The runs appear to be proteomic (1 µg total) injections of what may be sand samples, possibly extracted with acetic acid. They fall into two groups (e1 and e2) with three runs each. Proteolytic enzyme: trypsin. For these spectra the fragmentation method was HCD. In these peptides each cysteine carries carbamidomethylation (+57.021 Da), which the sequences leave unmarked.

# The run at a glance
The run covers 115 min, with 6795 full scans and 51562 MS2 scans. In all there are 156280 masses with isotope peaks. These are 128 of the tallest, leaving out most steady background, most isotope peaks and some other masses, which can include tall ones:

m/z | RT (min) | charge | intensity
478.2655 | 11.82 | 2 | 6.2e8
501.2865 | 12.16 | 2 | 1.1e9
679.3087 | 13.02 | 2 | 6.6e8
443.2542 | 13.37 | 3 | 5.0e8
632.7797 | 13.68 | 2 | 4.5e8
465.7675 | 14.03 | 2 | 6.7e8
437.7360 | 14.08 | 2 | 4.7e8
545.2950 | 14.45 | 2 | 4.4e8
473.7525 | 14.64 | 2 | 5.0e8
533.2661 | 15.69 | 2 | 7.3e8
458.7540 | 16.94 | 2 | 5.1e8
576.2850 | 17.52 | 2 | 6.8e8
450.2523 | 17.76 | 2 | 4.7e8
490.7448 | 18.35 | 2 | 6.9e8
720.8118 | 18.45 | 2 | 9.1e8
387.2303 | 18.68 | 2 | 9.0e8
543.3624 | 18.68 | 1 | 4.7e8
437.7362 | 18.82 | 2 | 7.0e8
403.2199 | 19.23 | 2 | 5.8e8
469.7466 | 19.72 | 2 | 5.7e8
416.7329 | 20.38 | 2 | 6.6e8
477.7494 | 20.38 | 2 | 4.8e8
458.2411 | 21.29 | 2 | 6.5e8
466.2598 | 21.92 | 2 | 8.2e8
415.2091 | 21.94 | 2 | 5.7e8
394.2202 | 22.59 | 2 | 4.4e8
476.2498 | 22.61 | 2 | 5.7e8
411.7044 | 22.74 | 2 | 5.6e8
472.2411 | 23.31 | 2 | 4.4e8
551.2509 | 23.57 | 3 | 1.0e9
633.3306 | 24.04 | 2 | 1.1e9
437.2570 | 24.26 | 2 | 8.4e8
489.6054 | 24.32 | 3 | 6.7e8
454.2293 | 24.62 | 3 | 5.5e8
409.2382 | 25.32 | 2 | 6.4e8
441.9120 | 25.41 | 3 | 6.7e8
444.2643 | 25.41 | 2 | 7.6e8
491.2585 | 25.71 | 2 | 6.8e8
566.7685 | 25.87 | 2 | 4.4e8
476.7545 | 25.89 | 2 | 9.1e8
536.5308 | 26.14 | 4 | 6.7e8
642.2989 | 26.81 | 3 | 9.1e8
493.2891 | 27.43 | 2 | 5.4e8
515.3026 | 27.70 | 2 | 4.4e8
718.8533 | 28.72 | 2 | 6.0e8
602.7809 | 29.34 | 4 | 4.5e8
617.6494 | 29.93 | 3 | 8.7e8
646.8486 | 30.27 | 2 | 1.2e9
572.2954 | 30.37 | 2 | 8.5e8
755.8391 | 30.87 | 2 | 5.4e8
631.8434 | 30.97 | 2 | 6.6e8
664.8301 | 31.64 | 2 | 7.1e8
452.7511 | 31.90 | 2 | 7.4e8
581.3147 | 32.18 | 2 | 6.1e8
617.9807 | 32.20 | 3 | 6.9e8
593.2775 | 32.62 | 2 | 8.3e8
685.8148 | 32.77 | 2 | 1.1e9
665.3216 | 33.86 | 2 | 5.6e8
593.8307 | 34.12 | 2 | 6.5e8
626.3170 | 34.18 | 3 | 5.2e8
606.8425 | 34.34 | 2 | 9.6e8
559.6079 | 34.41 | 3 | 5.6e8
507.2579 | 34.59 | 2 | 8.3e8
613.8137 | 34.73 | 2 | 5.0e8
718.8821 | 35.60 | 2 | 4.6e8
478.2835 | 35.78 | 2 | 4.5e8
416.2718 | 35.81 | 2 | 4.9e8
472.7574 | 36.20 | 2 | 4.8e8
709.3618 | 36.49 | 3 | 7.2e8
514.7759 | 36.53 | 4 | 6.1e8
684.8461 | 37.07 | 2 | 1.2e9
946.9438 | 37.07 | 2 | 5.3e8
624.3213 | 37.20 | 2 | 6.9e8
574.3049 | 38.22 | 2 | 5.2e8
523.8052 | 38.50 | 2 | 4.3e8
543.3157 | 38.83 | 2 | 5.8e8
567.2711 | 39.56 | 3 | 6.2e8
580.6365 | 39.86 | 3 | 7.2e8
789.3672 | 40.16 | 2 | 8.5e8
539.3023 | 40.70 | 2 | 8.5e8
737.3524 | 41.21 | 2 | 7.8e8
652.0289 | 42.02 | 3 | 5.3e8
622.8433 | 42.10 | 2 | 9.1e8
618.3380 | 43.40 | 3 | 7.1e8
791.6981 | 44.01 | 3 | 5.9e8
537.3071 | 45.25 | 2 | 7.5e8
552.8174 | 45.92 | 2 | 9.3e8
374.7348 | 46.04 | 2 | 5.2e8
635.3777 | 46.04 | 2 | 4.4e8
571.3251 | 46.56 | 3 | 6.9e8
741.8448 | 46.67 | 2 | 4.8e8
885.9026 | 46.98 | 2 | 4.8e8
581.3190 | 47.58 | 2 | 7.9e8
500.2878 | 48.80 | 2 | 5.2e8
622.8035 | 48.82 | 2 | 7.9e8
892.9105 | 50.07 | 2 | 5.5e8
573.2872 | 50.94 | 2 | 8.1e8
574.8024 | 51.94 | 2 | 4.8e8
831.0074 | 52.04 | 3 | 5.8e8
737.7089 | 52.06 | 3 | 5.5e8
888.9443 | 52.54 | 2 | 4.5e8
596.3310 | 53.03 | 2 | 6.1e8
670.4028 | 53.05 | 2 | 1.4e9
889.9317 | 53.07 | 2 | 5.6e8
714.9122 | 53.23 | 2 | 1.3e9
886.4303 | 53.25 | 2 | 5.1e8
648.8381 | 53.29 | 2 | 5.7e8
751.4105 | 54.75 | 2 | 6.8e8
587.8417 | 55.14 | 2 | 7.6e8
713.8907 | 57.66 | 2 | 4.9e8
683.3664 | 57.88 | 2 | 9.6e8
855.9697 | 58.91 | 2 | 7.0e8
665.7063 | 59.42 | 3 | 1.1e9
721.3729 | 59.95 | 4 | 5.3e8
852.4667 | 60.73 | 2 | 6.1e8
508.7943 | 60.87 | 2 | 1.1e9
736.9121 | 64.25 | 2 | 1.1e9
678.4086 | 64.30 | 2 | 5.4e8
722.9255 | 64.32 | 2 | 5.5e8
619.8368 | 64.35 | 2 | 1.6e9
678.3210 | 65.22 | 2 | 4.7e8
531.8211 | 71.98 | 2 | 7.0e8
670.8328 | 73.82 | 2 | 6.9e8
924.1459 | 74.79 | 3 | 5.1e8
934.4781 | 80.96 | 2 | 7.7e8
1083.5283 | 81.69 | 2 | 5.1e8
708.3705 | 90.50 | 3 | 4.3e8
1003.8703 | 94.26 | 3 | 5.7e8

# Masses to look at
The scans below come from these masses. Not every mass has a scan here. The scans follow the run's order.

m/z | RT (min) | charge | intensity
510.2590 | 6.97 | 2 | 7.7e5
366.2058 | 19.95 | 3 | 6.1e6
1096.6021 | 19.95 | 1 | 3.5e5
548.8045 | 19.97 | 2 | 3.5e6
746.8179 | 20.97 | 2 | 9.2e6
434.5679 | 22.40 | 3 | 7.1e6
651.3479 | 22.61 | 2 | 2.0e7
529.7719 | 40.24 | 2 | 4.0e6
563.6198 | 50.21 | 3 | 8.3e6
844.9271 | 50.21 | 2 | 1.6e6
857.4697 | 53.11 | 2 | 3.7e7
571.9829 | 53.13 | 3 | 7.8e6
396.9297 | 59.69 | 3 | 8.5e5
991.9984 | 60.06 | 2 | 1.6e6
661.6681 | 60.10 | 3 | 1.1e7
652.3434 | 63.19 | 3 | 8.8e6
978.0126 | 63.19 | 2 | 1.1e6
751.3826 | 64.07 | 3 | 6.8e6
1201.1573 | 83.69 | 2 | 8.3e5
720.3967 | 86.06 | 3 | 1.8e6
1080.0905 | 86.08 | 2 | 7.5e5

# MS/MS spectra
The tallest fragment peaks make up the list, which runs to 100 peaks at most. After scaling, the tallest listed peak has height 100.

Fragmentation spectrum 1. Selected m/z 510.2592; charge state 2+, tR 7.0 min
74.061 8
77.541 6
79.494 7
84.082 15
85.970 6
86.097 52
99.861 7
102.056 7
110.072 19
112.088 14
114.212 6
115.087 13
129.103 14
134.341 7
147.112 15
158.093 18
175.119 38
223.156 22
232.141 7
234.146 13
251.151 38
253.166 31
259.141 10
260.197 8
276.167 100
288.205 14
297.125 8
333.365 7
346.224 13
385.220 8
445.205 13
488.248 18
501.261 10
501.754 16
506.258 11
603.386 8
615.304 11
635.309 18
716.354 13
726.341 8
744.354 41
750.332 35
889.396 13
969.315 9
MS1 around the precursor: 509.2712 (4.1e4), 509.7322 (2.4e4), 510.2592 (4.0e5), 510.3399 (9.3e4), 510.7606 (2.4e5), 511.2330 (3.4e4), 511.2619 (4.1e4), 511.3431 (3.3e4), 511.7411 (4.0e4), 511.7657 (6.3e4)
Rank 1: LRDETETR
Assignment confidence: 99%
Assignments:
m/z 276.167: y2+
m/z 86.097: immonium L/I
m/z 744.354: b6+
m/z 175.119: y1+
m/z 750.332: y6+
m/z 253.166: b2-NH3+
m/z 488.248: y4-H2O+
m/z 158.093: y1-NH3+
m/z 112.088: immonium R-NH3
m/z 716.354: a6+
m/z 889.396: y7-NH3+
m/z 445.205: y7-NH3++
m/z 506.258: y4+
m/z 259.141: y2-NH3+
m/z 726.341: b6-H2O+
m/z 74.061: immonium T
m/z 385.220: b3+
m/z 102.056: immonium E

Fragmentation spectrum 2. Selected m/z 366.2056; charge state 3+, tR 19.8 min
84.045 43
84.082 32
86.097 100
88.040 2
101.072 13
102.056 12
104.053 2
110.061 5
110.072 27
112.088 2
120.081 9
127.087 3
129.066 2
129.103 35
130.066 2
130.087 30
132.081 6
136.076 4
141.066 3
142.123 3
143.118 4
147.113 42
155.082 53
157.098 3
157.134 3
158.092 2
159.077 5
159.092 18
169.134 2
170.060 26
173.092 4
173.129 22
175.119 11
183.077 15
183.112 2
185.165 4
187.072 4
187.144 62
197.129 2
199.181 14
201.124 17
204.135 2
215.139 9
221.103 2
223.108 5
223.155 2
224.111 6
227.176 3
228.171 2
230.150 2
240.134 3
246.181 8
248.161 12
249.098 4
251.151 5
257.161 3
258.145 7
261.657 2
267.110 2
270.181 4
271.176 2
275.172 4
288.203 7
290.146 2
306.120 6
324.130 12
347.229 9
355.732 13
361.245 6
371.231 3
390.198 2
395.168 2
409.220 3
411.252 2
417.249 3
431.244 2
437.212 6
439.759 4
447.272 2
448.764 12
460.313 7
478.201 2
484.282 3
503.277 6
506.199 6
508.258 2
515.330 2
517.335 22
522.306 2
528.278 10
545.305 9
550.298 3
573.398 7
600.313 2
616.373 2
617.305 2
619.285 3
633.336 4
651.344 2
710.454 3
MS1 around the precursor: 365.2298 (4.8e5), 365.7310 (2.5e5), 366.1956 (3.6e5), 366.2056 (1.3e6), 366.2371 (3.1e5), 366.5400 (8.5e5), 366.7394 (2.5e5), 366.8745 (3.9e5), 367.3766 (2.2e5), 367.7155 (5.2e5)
Rank 1: EAGEHLITVK
Assignment confidence: 99%
Assignments:
m/z 86.097: immonium L/I
m/z 84.045: immonium E-H2O
m/z 147.113: y1+
m/z 129.103: y1-H2O+
m/z 84.082: immonium K-NH3
m/z 130.087: y1-NH3+
m/z 110.072: immonium H
m/z 183.077: b2-H2O+
m/z 355.732: y6++
m/z 102.056: a1+
m/z 324.130: int(GEH)
m/z 448.764: y8++
m/z 347.229: y3+
m/z 246.181: y2+
m/z 460.313: y4+
m/z 573.398: y5+
m/z 506.199: b5-H2O+
m/z 437.212: int(GEHL)
m/z 306.120: int(GEH-H2O)
m/z 173.092: a2+
m/z 439.759: y8-H2O++
m/z 484.282: y9++
m/z 710.454: y6+
m/z 619.285: b6-H2O+
m/z 411.252: y7-H2O++
m/z 228.171: y2-H2O+
m/z 395.168: int(AGEH)

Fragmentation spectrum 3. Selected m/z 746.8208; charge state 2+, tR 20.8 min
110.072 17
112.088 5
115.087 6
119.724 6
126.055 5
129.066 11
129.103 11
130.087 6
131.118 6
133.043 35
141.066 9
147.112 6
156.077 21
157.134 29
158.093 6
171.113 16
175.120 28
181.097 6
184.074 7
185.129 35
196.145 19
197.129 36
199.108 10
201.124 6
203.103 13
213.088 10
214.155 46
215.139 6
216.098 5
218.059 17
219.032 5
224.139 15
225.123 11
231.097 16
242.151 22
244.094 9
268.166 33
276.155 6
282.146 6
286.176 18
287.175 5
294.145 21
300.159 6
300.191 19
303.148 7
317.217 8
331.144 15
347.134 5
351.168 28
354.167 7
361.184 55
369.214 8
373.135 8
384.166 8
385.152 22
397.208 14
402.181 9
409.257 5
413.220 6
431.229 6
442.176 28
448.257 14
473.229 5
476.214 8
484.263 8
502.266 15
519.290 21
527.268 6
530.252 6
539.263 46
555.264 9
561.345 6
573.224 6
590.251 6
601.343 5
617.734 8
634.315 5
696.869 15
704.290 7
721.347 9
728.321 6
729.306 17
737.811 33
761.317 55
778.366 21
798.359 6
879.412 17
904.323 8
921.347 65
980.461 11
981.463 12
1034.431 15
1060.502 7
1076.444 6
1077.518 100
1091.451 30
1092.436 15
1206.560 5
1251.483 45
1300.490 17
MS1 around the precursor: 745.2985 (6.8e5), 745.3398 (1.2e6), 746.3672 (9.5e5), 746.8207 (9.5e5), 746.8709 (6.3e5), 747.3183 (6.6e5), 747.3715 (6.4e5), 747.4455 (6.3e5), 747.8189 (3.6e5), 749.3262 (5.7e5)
Rank 1: QLCGLCGNNDGER
Assignment confidence: 99%
Assignments:
m/z 921.347: y8+
m/z 761.317: y7+
m/z 361.184: y3+
m/z 214.155: a2+
m/z 1251.483: y11+
m/z 133.043: immonium C(cam)
m/z 737.811: precursor-H2O++
m/z 1091.451: y10+
m/z 175.120: y1+
m/z 442.176: b4-NH3+
m/z 242.151: b2+
m/z 385.152: b3-NH3+
m/z 1300.490: b12-H2O+
m/z 224.139: b2-H2O+
m/z 331.144: int(LCG)
m/z 1034.431: y9+
m/z 225.123: b2-NH3+
m/z 402.181: b3+
m/z 555.264: b5-NH3+
m/z 617.734: y11-NH3++
m/z 384.166: b3-H2O+
m/z 904.323: y8-NH3+
m/z 476.214: y4+
m/z 704.290: y6+
m/z 158.093: y1-NH3+
m/z 590.251: y5+
m/z 573.224: y5-NH3+
m/z 112.088: immonium R-NH3

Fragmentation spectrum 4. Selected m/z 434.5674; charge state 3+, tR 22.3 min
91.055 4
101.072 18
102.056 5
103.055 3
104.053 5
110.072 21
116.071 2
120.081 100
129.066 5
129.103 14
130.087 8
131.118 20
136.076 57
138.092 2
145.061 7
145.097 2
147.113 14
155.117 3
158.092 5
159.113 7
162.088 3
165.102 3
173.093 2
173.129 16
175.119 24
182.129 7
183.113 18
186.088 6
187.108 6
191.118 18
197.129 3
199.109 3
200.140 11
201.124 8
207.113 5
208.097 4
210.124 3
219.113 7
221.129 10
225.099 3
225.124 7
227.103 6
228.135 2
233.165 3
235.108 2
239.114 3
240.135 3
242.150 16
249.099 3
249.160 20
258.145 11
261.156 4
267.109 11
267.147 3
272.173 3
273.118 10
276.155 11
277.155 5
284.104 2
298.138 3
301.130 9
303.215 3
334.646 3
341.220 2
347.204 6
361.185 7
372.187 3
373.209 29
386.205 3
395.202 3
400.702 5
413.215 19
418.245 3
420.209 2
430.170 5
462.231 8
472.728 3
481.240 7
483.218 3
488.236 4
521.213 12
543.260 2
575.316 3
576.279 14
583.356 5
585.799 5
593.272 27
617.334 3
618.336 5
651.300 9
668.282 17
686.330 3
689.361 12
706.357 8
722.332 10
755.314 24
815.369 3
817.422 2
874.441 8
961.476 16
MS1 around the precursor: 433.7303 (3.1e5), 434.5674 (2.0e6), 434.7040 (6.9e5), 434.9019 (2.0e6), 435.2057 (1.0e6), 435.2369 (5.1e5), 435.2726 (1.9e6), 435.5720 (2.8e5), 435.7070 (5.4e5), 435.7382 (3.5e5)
Rank 1: IQVSGQLYHEK
Assignment confidence: 99%
Assignments:
m/z 136.076: immonium Y
m/z 110.072: immonium H
m/z 413.215: y3+
m/z 101.072: immonium Q
m/z 242.150: b2+
m/z 961.476: y8+
m/z 147.113: y1+
m/z 576.279: y4+
m/z 129.103: y1-H2O+
m/z 689.361: y5+
m/z 276.155: y2+
m/z 258.145: y2-H2O+
m/z 273.118: int(SGQ)
m/z 130.087: y1-NH3+
m/z 874.441: y7+
m/z 481.240: y8++
m/z 225.124: b2-NH3+
m/z 400.702: y6-NH3++
m/z 102.056: immonium E
m/z 207.113: y3++
m/z 585.799: y10-H2O++
m/z 430.170: int(YHE)
m/z 372.187: int(QVSG)
m/z 472.728: y8-NH3++
m/z 386.205: int(SGQL)
m/z 395.202: y3-H2O+
m/z 543.260: int(LYHE)
m/z 817.422: y6+
m/z 341.220: b3+
Likely co-fragmented peptide: YLMDATR, charge 2, m/z 435.21; its peaks: y1+ 175.119, b2+ 277.155, y3+ 347.204, y4+ 462.231, y5+ 593.272, y6+ 706.357

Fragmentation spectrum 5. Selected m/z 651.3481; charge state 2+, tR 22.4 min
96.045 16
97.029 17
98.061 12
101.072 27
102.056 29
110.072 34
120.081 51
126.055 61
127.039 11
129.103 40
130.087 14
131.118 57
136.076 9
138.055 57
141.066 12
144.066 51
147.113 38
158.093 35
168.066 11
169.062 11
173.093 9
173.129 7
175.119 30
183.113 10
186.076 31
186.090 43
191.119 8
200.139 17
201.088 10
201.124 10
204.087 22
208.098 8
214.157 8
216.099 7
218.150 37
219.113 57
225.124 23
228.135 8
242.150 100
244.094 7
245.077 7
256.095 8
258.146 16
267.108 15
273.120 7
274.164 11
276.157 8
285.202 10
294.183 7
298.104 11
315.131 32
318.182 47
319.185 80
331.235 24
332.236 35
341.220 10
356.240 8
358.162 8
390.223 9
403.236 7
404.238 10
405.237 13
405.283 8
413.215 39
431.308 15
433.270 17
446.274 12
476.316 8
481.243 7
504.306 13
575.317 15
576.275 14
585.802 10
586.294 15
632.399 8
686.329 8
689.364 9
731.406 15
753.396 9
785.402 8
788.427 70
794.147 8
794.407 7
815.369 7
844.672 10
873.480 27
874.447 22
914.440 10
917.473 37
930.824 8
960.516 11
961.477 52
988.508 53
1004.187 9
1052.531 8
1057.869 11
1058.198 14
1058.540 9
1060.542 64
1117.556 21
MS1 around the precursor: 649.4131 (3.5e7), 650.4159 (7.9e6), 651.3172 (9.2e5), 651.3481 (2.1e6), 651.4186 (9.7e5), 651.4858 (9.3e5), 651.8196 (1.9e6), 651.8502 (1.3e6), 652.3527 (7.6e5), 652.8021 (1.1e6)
The same neutral mass as scan 4, in a different charge state and at about the same time. The peaks in common include that scan's y1+, y2+, y3+, y4+, y5+, y7+, y8+ and y8++.
Rank 1: IQVSGQLYHEK
Assignment confidence: 99%
Assignments:
m/z 242.150: b2+
m/z 1060.542: y9+
m/z 961.477: y8+
m/z 129.103: y1-H2O+
m/z 413.215: y3+
m/z 147.113: y1+
m/z 110.072: immonium H
m/z 102.056: immonium E
m/z 101.072: immonium Q
m/z 225.124: b2-NH3+
m/z 874.447: y7+
m/z 258.146: y2-H2O+
m/z 586.294: y10-NH3++
m/z 576.275: y4+
m/z 130.087: y1-NH3+
m/z 585.802: y10-H2O++
m/z 341.220: b3+
m/z 136.076: immonium Y
m/z 689.364: y5+
m/z 214.157: a2+
m/z 276.157: y2+
m/z 481.243: y8++
m/z 273.120: int(SGQ)

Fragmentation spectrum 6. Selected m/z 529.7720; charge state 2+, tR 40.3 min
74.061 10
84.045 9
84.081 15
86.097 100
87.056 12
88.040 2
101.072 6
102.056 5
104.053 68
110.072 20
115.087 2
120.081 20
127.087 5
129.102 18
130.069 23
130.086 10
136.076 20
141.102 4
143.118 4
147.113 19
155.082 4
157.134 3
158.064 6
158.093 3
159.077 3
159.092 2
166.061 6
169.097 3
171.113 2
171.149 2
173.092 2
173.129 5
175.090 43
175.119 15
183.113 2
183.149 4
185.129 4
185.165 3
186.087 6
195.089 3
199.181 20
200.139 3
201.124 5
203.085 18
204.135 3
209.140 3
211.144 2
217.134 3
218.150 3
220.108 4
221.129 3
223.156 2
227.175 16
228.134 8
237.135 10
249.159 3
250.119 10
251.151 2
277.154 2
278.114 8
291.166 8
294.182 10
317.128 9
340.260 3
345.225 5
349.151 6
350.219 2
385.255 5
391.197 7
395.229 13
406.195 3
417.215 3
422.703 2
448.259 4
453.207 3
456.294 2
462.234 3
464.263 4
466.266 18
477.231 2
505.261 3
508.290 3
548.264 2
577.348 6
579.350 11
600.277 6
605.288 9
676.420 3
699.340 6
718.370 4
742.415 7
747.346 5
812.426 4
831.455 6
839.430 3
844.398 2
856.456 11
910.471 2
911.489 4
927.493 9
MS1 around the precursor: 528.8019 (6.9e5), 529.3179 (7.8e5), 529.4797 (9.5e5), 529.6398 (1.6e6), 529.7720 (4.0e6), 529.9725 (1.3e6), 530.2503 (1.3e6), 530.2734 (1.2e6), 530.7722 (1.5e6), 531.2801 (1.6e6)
Rank 1: MANYIATFK
Assignment confidence: 99%
Assignments:
m/z 86.097: immonium L/I
m/z 104.053: immonium M
m/z 175.090: a2+
m/z 136.076: immonium Y
m/z 120.081: immonium F
m/z 147.113: y1+
m/z 466.266: y4+
m/z 129.102: y1-H2O+
m/z 203.085: b2+
m/z 84.081: immonium K-NH3
m/z 395.229: y3+
m/z 87.056: immonium N
m/z 856.456: y7+
m/z 579.350: y5+
m/z 130.086: y1-NH3+
m/z 294.182: y2+
m/z 74.061: immonium T
m/z 250.119: int(NY-CO)
m/z 927.493: y8+
m/z 317.128: b3+
m/z 278.114: int(NY)
m/z 742.415: y6+
m/z 391.197: int(NYI)
m/z 186.087: int(AN)
m/z 349.151: int(ANY)
m/z 747.346: b7-H2O+
m/z 185.129: int(IA)
m/z 155.082: int(AT-H2O)
m/z 448.259: y4-H2O+
m/z 157.134: int(IA-CO)
m/z 158.093: int(AN-CO)
m/z 462.234: int(ANYI)
m/z 839.430: y7-NH3+
m/z 910.471: y8-NH3+
m/z 277.154: y2-NH3+
m/z 173.092: int(AT)

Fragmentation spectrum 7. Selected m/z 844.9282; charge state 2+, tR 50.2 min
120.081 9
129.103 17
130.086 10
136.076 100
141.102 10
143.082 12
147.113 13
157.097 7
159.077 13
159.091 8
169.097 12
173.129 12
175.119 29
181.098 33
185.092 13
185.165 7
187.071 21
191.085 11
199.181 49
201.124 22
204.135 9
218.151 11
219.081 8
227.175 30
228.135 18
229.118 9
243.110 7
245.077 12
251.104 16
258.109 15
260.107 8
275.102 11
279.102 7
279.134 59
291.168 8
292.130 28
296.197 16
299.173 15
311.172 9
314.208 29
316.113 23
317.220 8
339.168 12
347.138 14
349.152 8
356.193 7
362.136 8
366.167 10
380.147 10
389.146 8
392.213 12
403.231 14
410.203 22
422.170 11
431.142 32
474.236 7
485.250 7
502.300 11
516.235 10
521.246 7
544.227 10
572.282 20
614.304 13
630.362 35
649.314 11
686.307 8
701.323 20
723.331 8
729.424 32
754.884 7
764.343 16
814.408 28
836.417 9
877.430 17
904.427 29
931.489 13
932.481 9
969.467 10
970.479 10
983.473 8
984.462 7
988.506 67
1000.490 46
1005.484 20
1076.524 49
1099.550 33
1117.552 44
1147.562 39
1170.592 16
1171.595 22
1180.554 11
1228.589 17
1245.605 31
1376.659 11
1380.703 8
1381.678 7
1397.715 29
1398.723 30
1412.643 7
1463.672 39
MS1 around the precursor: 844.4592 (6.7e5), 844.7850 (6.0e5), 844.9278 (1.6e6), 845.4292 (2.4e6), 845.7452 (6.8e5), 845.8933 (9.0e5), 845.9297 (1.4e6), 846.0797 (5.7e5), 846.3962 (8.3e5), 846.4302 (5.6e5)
Rank 1: YQGGLAVWLESSNHK
Assignment confidence: 99%
Assignments:
m/z 136.076: immonium Y
m/z 988.506: b9+
m/z 1000.490: y8+
m/z 1117.552: b10+
m/z 1099.550: y9+
m/z 1398.723: y13+ iso1
m/z 1397.715: y13+
m/z 814.408: y7+
m/z 292.130: b2+
m/z 1171.595: y10+ iso1
m/z 701.323: y6+
m/z 572.282: y5+
m/z 228.135: int(GGL)
m/z 129.103: y1-H2O+
m/z 1170.592: y10+
m/z 299.173: int(GGLA)
m/z 147.113: y1+
m/z 275.102: b2-NH3+
m/z 130.086: y1-NH3+
m/z 836.417: precursor-NH3++
m/z 389.146: b4-NH3+
m/z 159.091: immonium W
m/z 349.152: b3+
m/z 983.473: y8-NH3+
m/z 1380.703: y13-NH3+
m/z 243.110: int(QGG)
m/z 356.193: int(QGGL)
m/z 754.884: y14-NH3++
m/z 485.250: y4+
Likely co-fragmented peptide: DAEDLAAQLDQETSGK, charge 2, m/z 845.89; its peaks: b2+ 187.071, y2+ 204.135, y3+ 291.168, b3+ 316.113, y4+ 392.213, b4+ 431.142, b5+ 544.227, y6+ 649.314, y7+ 764.343, y8+ 877.430, y9+ 1005.484, y10+ 1076.524, y11+ 1147.562

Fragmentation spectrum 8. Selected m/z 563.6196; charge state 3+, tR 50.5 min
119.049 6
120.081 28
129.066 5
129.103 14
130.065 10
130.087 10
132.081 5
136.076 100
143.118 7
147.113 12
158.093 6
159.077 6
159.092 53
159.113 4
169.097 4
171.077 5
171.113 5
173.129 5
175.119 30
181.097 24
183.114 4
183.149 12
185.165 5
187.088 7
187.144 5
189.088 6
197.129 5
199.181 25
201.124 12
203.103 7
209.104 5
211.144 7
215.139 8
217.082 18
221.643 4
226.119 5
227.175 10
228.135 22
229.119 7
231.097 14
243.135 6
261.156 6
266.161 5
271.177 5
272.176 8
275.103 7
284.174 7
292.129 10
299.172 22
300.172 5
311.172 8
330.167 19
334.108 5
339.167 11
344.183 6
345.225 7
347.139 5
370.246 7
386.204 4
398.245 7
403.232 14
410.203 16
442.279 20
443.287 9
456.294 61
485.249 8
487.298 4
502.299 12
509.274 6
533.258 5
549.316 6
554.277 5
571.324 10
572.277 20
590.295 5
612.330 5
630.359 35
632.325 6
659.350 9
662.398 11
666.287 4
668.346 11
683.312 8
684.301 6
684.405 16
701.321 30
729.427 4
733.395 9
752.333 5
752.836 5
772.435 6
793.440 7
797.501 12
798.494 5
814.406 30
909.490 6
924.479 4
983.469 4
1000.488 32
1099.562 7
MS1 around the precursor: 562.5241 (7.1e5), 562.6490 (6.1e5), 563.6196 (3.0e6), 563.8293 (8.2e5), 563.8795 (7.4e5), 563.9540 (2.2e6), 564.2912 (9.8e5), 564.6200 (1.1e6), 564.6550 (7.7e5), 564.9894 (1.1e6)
The same neutral mass as scan 7, at another charge and at about the same time. The peaks in common include that scan's b2+, y1+, y4+, y5+, y6+, y7+, y8+ and y9+.
Rank 1: YQGGLAVWLESSNHK
Assignment confidence: 99%
Assignments:
m/z 136.076: immonium Y
m/z 159.092: immonium W
m/z 1000.488: y8+
m/z 814.406: y7+
m/z 701.321: y6+
m/z 299.172: int(GGLA)
m/z 228.135: int(GGL)
m/z 572.277: y5+
m/z 330.167: int(LES)
m/z 129.103: y1-H2O+
m/z 147.113: y1+
m/z 292.129: b2+
m/z 130.087: y1-NH3+
m/z 683.312: y6-H2O+
m/z 485.249: y4+
m/z 284.174: y2+
m/z 1099.562: y9+
m/z 275.103: b2-NH3+
m/z 684.301: y6-NH3+
m/z 590.295: b6+
m/z 266.161: y2-H2O+
m/z 554.277: y5-H2O+
m/z 983.469: y8-NH3+

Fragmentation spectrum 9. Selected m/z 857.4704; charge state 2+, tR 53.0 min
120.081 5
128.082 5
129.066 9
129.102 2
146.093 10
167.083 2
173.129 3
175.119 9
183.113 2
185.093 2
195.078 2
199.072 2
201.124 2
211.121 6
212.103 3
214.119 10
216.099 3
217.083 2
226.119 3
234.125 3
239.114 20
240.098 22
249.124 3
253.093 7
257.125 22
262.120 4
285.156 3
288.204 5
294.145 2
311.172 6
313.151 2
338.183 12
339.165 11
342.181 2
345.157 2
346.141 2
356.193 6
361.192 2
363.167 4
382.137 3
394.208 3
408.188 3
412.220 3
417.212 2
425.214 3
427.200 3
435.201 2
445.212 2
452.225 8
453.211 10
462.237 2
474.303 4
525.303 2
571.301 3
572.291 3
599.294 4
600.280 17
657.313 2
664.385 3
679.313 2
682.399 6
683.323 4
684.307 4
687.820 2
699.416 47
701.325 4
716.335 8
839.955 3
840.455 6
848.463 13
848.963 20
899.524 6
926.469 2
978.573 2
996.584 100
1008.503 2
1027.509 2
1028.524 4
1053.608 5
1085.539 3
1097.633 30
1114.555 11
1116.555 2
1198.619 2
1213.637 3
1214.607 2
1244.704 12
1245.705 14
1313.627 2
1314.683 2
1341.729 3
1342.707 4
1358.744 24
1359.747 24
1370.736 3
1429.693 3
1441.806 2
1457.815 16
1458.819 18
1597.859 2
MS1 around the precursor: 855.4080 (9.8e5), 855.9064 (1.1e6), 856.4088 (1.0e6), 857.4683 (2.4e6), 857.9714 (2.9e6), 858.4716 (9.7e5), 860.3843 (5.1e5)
Rank 1: QQVNFTPSIPQSVLR
Assignment confidence: 99%
Assignments:
m/z 996.584: y9+
m/z 699.416: y6+
m/z 1097.633: y10+
m/z 1359.747: y12+ iso1
m/z 1358.744: y12+
m/z 257.125: b2+
m/z 240.098: b2-NH3+
m/z 239.114: b2-H2O+
m/z 848.963: precursor-NH3++
m/z 1458.819: y13+ iso1
m/z 600.280: b5-NH3+
m/z 1457.815: y13+
m/z 1245.705: y11+ iso1
m/z 848.463: precursor-H2O++
m/z 338.183: b3-H2O+
m/z 1244.704: y11+
m/z 339.165: b3-NH3+
m/z 214.119: int(VN)
m/z 453.211: b4-NH3+
m/z 175.119: y1+
m/z 452.225: b4-H2O+
m/z 356.193: b3+
m/z 899.524: y8+
m/z 288.204: y2+
m/z 120.081: immonium F
m/z 701.325: b6-NH3+
m/z 599.294: b5-H2O+
m/z 262.120: int(NF)
m/z 363.167: int(NFT)
m/z 474.303: y4+
m/z 226.119: int(PQ)
m/z 234.125: int(NF-CO)
m/z 173.129: int(SI-CO)
m/z 1341.729: y12-NH3+
m/z 216.099: int(QS)
m/z 249.124: int(FT)
m/z 412.220: int(PQSV)
m/z 185.093: int(PS)
m/z 978.573: y9-H2O+
m/z 342.181: int(QVN)
m/z 345.157: int(NFT-H2O)
m/z 201.124: int(SI)
m/z 313.151: int(PQS)
m/z 462.237: int(VNFT)
m/z 525.303: int(PQSVL)
m/z 167.083: int(PS-H2O)
m/z 183.113: int(SI-H2O)

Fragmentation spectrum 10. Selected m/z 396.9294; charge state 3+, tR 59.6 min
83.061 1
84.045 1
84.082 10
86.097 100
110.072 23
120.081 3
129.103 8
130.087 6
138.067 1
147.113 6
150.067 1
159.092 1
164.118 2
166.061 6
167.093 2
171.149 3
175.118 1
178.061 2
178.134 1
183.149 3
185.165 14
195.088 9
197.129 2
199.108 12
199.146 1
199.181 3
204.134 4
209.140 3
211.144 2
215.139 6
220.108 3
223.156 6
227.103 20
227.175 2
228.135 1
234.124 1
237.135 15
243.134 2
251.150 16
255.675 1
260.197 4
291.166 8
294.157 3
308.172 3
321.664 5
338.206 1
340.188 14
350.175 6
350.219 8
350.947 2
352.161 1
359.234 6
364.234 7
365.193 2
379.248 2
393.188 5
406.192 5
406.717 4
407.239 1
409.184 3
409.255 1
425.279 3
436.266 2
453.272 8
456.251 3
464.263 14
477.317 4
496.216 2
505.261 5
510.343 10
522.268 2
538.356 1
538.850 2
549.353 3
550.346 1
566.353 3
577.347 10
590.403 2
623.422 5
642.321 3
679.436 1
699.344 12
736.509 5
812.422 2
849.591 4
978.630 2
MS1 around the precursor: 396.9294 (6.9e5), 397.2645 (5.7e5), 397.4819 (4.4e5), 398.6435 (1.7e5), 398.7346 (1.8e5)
Rank 1: LPEILILHLK
Assignment confidence: 99%
Assignments:
m/z 86.097: immonium L/I
m/z 110.072: immonium H
m/z 340.188: b3+
m/z 84.082: immonium K-NH3
m/z 510.343: y4+
m/z 129.103: y1-H2O+
m/z 453.272: b4+
m/z 364.234: int(ILH)
m/z 147.113: y1+
m/z 130.087: y1-NH3+
m/z 359.234: y9+++
m/z 736.509: y6+
m/z 623.422: y5+
m/z 260.197: y2+
m/z 849.591: y7+
m/z 477.317: int(LILH)
m/z 566.353: b5+
m/z 183.149: a2+
m/z 425.279: a4+
m/z 379.248: y3-H2O+
m/z 978.630: y8+
m/z 211.144: b2+
m/z 84.045: immonium E-H2O
m/z 538.356: y9++
m/z 679.436: b6+
m/z 255.675: y4++

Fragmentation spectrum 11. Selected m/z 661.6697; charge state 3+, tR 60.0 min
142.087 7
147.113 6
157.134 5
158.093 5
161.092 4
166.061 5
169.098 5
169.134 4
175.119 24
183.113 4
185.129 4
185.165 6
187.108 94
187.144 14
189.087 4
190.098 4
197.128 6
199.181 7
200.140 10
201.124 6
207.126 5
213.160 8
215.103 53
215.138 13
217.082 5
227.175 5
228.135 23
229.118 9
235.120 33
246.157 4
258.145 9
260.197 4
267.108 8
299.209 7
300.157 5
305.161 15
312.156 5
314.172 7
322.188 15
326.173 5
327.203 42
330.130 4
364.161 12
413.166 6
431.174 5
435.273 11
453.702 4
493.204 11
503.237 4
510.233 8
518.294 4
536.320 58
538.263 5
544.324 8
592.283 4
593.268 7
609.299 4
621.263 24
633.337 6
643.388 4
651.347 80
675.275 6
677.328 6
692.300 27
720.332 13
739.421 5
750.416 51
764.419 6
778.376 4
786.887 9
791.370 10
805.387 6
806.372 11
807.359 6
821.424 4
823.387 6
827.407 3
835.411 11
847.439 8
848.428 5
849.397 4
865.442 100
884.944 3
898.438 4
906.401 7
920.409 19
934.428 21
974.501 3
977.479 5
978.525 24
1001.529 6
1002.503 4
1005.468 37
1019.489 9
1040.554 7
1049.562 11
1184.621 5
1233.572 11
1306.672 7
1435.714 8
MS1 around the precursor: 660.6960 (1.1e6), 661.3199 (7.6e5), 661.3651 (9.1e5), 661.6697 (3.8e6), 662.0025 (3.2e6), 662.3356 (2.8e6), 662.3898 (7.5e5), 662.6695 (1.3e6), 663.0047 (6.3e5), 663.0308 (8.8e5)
Rank 1: DVVPHEEQALDVDTIFR
Assignment confidence: 99%
Assignments:
m/z 865.442: y7+
m/z 187.108: a2+
m/z 651.347: y5+
m/z 536.320: y4+
m/z 215.103: b2+
m/z 750.416: y6+
m/z 1005.468: b9+
m/z 235.120: int(PH)
m/z 692.300: int(PHEEQA)
m/z 175.119: y1+
m/z 621.263: int(PHEEQ)
m/z 978.525: y8+
m/z 934.428: b8+
m/z 305.161: y2-NH3+
m/z 322.188: y2+
m/z 187.144: int(TI-CO)
m/z 215.138: int(TI)
m/z 364.161: int(PHE)
m/z 806.372: b7+
m/z 493.204: int(PHEE)
m/z 835.411: y14++
m/z 1049.562: y9+
m/z 435.273: y3+
m/z 1233.572: b11+
m/z 786.887: y13++
m/z 229.118: int(LD)
m/z 1435.714: y12+
m/z 847.439: y7-H2O+
m/z 267.108: int(HE)
m/z 314.172: b3+
m/z 1306.672: y11+
m/z 201.124: int(LD-CO)
m/z 633.337: y5-H2O+
m/z 197.128: int(VP)
m/z 677.328: b6+
m/z 158.093: y1-NH3+
m/z 157.134: int(AL-CO)
m/z 207.126: int(PH-CO)
m/z 217.082: int(DT)
m/z 326.173: y5++
m/z 300.157: int(ALD)
m/z 189.087: int(DT-CO)
m/z 169.134: int(VP-CO)
m/z 185.129: int(AL)
m/z 778.376: y13-NH3++
m/z 503.237: b9++
m/z 330.130: int(DVD)
m/z 884.944: y15++

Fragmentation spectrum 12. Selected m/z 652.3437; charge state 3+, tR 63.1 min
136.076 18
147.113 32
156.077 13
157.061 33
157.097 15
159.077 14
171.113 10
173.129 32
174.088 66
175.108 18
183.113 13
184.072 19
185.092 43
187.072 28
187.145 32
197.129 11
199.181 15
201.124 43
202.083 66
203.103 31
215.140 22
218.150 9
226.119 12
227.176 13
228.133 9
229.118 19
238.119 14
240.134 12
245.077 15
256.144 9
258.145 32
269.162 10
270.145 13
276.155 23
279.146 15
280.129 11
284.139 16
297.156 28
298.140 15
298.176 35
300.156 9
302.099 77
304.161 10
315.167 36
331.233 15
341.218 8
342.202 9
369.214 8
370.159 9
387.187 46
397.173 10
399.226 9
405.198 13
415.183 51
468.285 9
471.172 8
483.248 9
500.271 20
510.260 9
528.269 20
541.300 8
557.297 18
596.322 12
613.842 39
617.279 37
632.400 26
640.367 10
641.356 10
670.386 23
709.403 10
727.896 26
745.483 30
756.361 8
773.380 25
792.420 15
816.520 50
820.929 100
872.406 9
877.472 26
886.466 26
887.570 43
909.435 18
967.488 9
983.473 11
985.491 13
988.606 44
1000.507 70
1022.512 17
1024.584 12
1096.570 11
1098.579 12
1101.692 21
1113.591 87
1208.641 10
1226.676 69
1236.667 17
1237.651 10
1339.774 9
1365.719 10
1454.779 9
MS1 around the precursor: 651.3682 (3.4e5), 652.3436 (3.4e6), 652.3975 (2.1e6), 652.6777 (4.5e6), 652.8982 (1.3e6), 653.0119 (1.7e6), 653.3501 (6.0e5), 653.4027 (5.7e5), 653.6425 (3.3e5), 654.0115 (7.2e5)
Rank 1: NSLGEDILLNLRPDEEK
Assignment confidence: 99%
Assignments:
m/z 820.929: y14++
m/z 1113.591: y9+
m/z 302.099: int(GED)
m/z 1000.507: y8+
m/z 1226.676: y10+
m/z 202.083: b2+
m/z 174.088: a2+
m/z 415.183: int(LGED)
m/z 387.187: y3-H2O+
m/z 201.124: int(SL)
m/z 613.842: y10++
m/z 617.279: y5+
m/z 315.167: b3+
m/z 147.113: y1+
m/z 173.129: int(SL-CO)
m/z 258.145: y2-H2O+
m/z 203.103: y3++
m/z 187.072: int(GE)
m/z 297.156: b3-H2O+
m/z 727.896: y12++
m/z 877.472: y15++
m/z 886.466: y7+
m/z 773.380: y6+
m/z 276.155: y2+
m/z 670.386: y11++
m/z 229.118: int(DI)
m/z 184.072: b2-H2O+
m/z 557.297: y9++
m/z 245.077: int(ED)
m/z 199.181: int(IL-CO)
m/z 792.420: y13++
m/z 298.140: b3-NH3+
m/z 159.077: int(GE-CO)
m/z 227.176: int(IL)
m/z 405.198: y3+
m/z 183.113: int(SL-H2O)
m/z 1096.570: y9-NH3+
m/z 983.473: y8-NH3+
m/z 171.113: int(LG)
m/z 300.156: int(LGE)
m/z 342.202: int(DIL)
m/z 228.133: int(LN)
m/z 1454.779: y12+
m/z 471.172: int(PDEE)
m/z 756.361: y6-NH3+
m/z 341.218: int(LLN)

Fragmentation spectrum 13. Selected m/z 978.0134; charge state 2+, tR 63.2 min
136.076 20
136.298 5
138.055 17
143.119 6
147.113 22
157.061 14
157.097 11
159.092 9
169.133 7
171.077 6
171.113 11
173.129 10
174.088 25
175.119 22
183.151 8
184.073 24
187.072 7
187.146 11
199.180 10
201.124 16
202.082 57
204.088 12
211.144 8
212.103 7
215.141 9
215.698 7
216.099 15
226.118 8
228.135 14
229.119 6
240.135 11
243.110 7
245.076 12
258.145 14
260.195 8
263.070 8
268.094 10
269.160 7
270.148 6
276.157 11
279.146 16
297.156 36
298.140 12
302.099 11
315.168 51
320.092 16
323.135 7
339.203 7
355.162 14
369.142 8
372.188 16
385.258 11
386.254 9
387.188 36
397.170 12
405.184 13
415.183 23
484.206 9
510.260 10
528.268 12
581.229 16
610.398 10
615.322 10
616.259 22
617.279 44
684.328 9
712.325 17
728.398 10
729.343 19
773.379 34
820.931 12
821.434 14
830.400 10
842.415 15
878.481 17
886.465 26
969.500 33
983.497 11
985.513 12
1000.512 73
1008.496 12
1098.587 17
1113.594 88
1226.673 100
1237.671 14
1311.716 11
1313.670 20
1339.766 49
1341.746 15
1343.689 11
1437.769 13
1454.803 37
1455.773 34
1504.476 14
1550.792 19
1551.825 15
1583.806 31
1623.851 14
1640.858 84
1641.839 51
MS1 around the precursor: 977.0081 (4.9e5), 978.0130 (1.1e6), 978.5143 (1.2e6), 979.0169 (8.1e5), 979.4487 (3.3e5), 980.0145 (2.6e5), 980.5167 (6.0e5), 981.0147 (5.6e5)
Same neutral mass as scan 12, at another charge and at about the same time. Recurring here: that scan's y5+, y6+, y7+, y8+, y9+, y10+, y12+ and y14++.
Rank 1: NSLGEDILLNLRPDEEK
Assignment confidence: 99%
Assignments:
m/z 1226.673: y10+
m/z 1113.594: y9+
m/z 1640.858: y14+
m/z 1000.512: y8+
m/z 202.082: b2+
m/z 315.168: b3+
m/z 1339.766: y11+
m/z 617.279: y5+
m/z 1454.803: y12+
m/z 297.156: b3-H2O+
m/z 387.188: y3-H2O+
m/z 773.379: y6+
m/z 969.500: precursor-NH3++
m/z 886.465: y7+
m/z 174.088: a2+
m/z 184.073: b2-H2O+
m/z 415.183: int(LGED)
m/z 616.259: b6+
m/z 147.113: y1+
m/z 729.343: b7+
m/z 712.325: b7-NH3+
m/z 201.124: int(SL)
m/z 372.188: b4+
m/z 842.415: b8+
m/z 355.162: b4-NH3+
m/z 228.135: int(LN)
m/z 258.145: y2-H2O+
m/z 821.434: y14++ iso1
m/z 1437.769: y12-NH3+
m/z 820.931: y14++
m/z 298.140: b3-NH3+
m/z 245.076: int(ED)
m/z 276.157: y2+
m/z 171.113: int(LG)
m/z 302.099: int(GED)
m/z 173.129: int(SL-CO)
m/z 484.206: b5-NH3+
m/z 187.072: int(GE)
m/z 229.119: int(DI)
m/z 143.119: int(LG-CO)

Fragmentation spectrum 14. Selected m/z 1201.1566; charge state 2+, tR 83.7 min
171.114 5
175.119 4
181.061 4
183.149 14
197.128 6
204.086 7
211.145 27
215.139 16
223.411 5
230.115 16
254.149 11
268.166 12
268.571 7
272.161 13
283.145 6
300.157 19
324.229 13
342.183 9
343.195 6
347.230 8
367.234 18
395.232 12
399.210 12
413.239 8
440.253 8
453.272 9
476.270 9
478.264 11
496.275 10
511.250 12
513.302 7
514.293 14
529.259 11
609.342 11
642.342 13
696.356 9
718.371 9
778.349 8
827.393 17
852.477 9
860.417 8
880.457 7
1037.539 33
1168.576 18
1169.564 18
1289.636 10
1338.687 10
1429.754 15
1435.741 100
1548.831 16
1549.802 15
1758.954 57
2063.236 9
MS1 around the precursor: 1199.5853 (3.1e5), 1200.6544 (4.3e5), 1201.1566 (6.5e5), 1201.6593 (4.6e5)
Rank 1: EIGITQPIIPGIMPIMGYESIK at M+1
Assignment confidence: 99%
Assignments:
m/z 1435.741: y13+
m/z 1758.954: y16+
m/z 1037.539: y9+
m/z 211.145: int(PI)
m/z 300.157: b3+
m/z 1168.576: y10+
m/z 827.393: y7+
m/z 1548.831: y14+
m/z 215.139: a2+
m/z 230.115: int(TQ)
m/z 514.293: b5+
m/z 183.149: int(PI-CO)
m/z 272.161: a3+
m/z 324.229: int(PII)
m/z 642.342: b6+
m/z 399.210: int(PGIM)
m/z 268.166: int(IPG)
m/z 395.232: b4-H2O+
m/z 609.342: int(PGIMPI)
m/z 1338.687: y12+
m/z 496.275: b5-H2O+
m/z 718.371: y13++
m/z 342.183: int(IMP)
m/z 696.356: y6+
m/z 852.477: b8+
m/z 476.270: y4+
m/z 440.253: int(ITQP)
m/z 347.230: y3+
m/z 413.239: b4+
m/z 343.195: int(ITQ)
m/z 171.114: int(IG)

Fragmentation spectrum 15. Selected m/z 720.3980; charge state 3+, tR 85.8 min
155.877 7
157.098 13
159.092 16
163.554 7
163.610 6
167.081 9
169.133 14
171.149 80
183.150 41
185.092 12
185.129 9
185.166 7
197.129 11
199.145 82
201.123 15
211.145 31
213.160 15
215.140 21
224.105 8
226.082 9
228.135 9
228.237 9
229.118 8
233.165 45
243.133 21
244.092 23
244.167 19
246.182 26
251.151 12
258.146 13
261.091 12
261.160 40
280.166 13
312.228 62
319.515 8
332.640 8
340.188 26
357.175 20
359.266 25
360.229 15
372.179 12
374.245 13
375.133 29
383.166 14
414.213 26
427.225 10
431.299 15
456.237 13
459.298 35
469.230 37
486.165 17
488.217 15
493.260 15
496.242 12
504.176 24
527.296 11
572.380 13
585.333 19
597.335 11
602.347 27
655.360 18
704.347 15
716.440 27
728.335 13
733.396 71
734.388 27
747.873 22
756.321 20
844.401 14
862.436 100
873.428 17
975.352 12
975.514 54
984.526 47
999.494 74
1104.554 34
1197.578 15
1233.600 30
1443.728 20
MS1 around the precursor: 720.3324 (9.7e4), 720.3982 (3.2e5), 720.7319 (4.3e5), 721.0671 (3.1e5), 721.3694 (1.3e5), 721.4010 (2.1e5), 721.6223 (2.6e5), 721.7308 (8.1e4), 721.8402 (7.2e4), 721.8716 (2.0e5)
Rank 1: VVLFIGSPLEEIEMNELVK
Assignment confidence: 99%
Assignments:
m/z 862.436: y7+
m/z 199.145: b2+
m/z 171.149: a2+
m/z 733.396: y6+
m/z 312.228: b3+
m/z 975.514: y8+
m/z 469.230: int(PLEE)
m/z 459.298: b4+
m/z 1104.554: y9+
m/z 1233.600: y10+
m/z 375.133: int(EMN)
m/z 716.440: b7+
m/z 602.347: y5+
m/z 246.182: y2+
m/z 340.188: int(PLE)
m/z 359.266: y3+
m/z 504.176: int(EMNE)
m/z 357.175: int(NEL)
m/z 1443.728: y12+
m/z 585.333: y5-NH3+
m/z 360.229: int(VLF)
m/z 431.299: a4+
m/z 488.217: int(IEMN)
m/z 374.245: int(LFI)
m/z 572.380: b5+
m/z 258.146: int(IGS)
m/z 372.179: int(LEE)

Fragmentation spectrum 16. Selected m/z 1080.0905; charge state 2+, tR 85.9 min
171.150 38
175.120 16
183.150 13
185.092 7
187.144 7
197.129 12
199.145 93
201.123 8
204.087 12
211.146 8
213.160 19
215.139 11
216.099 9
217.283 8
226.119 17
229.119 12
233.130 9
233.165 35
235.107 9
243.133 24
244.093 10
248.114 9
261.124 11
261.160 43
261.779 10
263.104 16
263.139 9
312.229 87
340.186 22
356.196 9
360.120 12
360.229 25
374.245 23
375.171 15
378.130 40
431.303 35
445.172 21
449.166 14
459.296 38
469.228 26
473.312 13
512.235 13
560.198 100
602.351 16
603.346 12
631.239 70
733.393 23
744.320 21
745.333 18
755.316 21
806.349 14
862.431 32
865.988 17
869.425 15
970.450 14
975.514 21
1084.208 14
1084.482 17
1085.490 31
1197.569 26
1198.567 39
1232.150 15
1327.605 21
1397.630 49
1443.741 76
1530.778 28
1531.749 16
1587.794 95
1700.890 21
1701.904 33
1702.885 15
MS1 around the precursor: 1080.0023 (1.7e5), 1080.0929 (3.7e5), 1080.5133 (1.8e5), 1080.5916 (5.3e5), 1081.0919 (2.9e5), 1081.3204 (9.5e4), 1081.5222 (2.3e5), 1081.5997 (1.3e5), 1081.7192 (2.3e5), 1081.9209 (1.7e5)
The same neutral mass as scan 15, at another charge and at about the same time. Recurring here: scan 15's b2+, b3+, b4+, y5+, y6+, y7+, y8+ and y12+.
Rank 1: VVLFIGSPLEEIEMNELVK
Assignment confidence: 99%
Assignments:
m/z 1587.794: y14+
m/z 199.145: b2+
m/z 312.229: b3+
m/z 1443.741: y12+
m/z 459.296: b4+
m/z 171.150: a2+
m/z 431.303: a4+
m/z 1701.904: y15+ iso1
m/z 862.431: y7+
m/z 1530.778: y13+
m/z 469.228: int(PLEE)
m/z 360.229: int(VLF)
m/z 733.393: y6+
m/z 374.245: int(LFI)
m/z 340.186: int(PLE)
m/z 975.514: y8+
m/z 1700.890: y15+
m/z 602.351: y5+
m/z 473.312: int(VLFI)

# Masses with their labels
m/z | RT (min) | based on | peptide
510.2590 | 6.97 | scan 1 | LRDETETR
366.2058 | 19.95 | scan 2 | EAGEHLITVK
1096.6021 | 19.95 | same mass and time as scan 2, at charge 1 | EAGEHLITVK
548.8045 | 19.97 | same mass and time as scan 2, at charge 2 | EAGEHLITVK
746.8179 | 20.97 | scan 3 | QLCGLCGNNDGER
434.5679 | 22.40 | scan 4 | IQVSGQLYHEK
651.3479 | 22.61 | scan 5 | IQVSGQLYHEK
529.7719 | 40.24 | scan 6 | MANYIATFK
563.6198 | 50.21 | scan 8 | YQGGLAVWLESSNHK
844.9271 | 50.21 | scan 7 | YQGGLAVWLESSNHK
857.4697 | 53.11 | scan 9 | QQVNFTPSIPQSVLR
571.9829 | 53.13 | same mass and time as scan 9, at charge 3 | QQVNFTPSIPQSVLR
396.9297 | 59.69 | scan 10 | LPEILILHLK
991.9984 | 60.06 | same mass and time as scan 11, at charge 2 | DVVPHEEQALDVDTIFR
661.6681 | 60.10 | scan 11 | DVVPHEEQALDVDTIFR
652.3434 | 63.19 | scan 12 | NSLGEDILLNLRPDEEK
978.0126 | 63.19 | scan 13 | NSLGEDILLNLRPDEEK
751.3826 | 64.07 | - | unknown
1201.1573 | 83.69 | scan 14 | EIGITQPIIPGIMPIMGYESIK at M+1
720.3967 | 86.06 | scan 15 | VVLFIGSPLEEIEMNELVK
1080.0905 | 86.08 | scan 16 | VVLFIGSPLEEIEMNELVK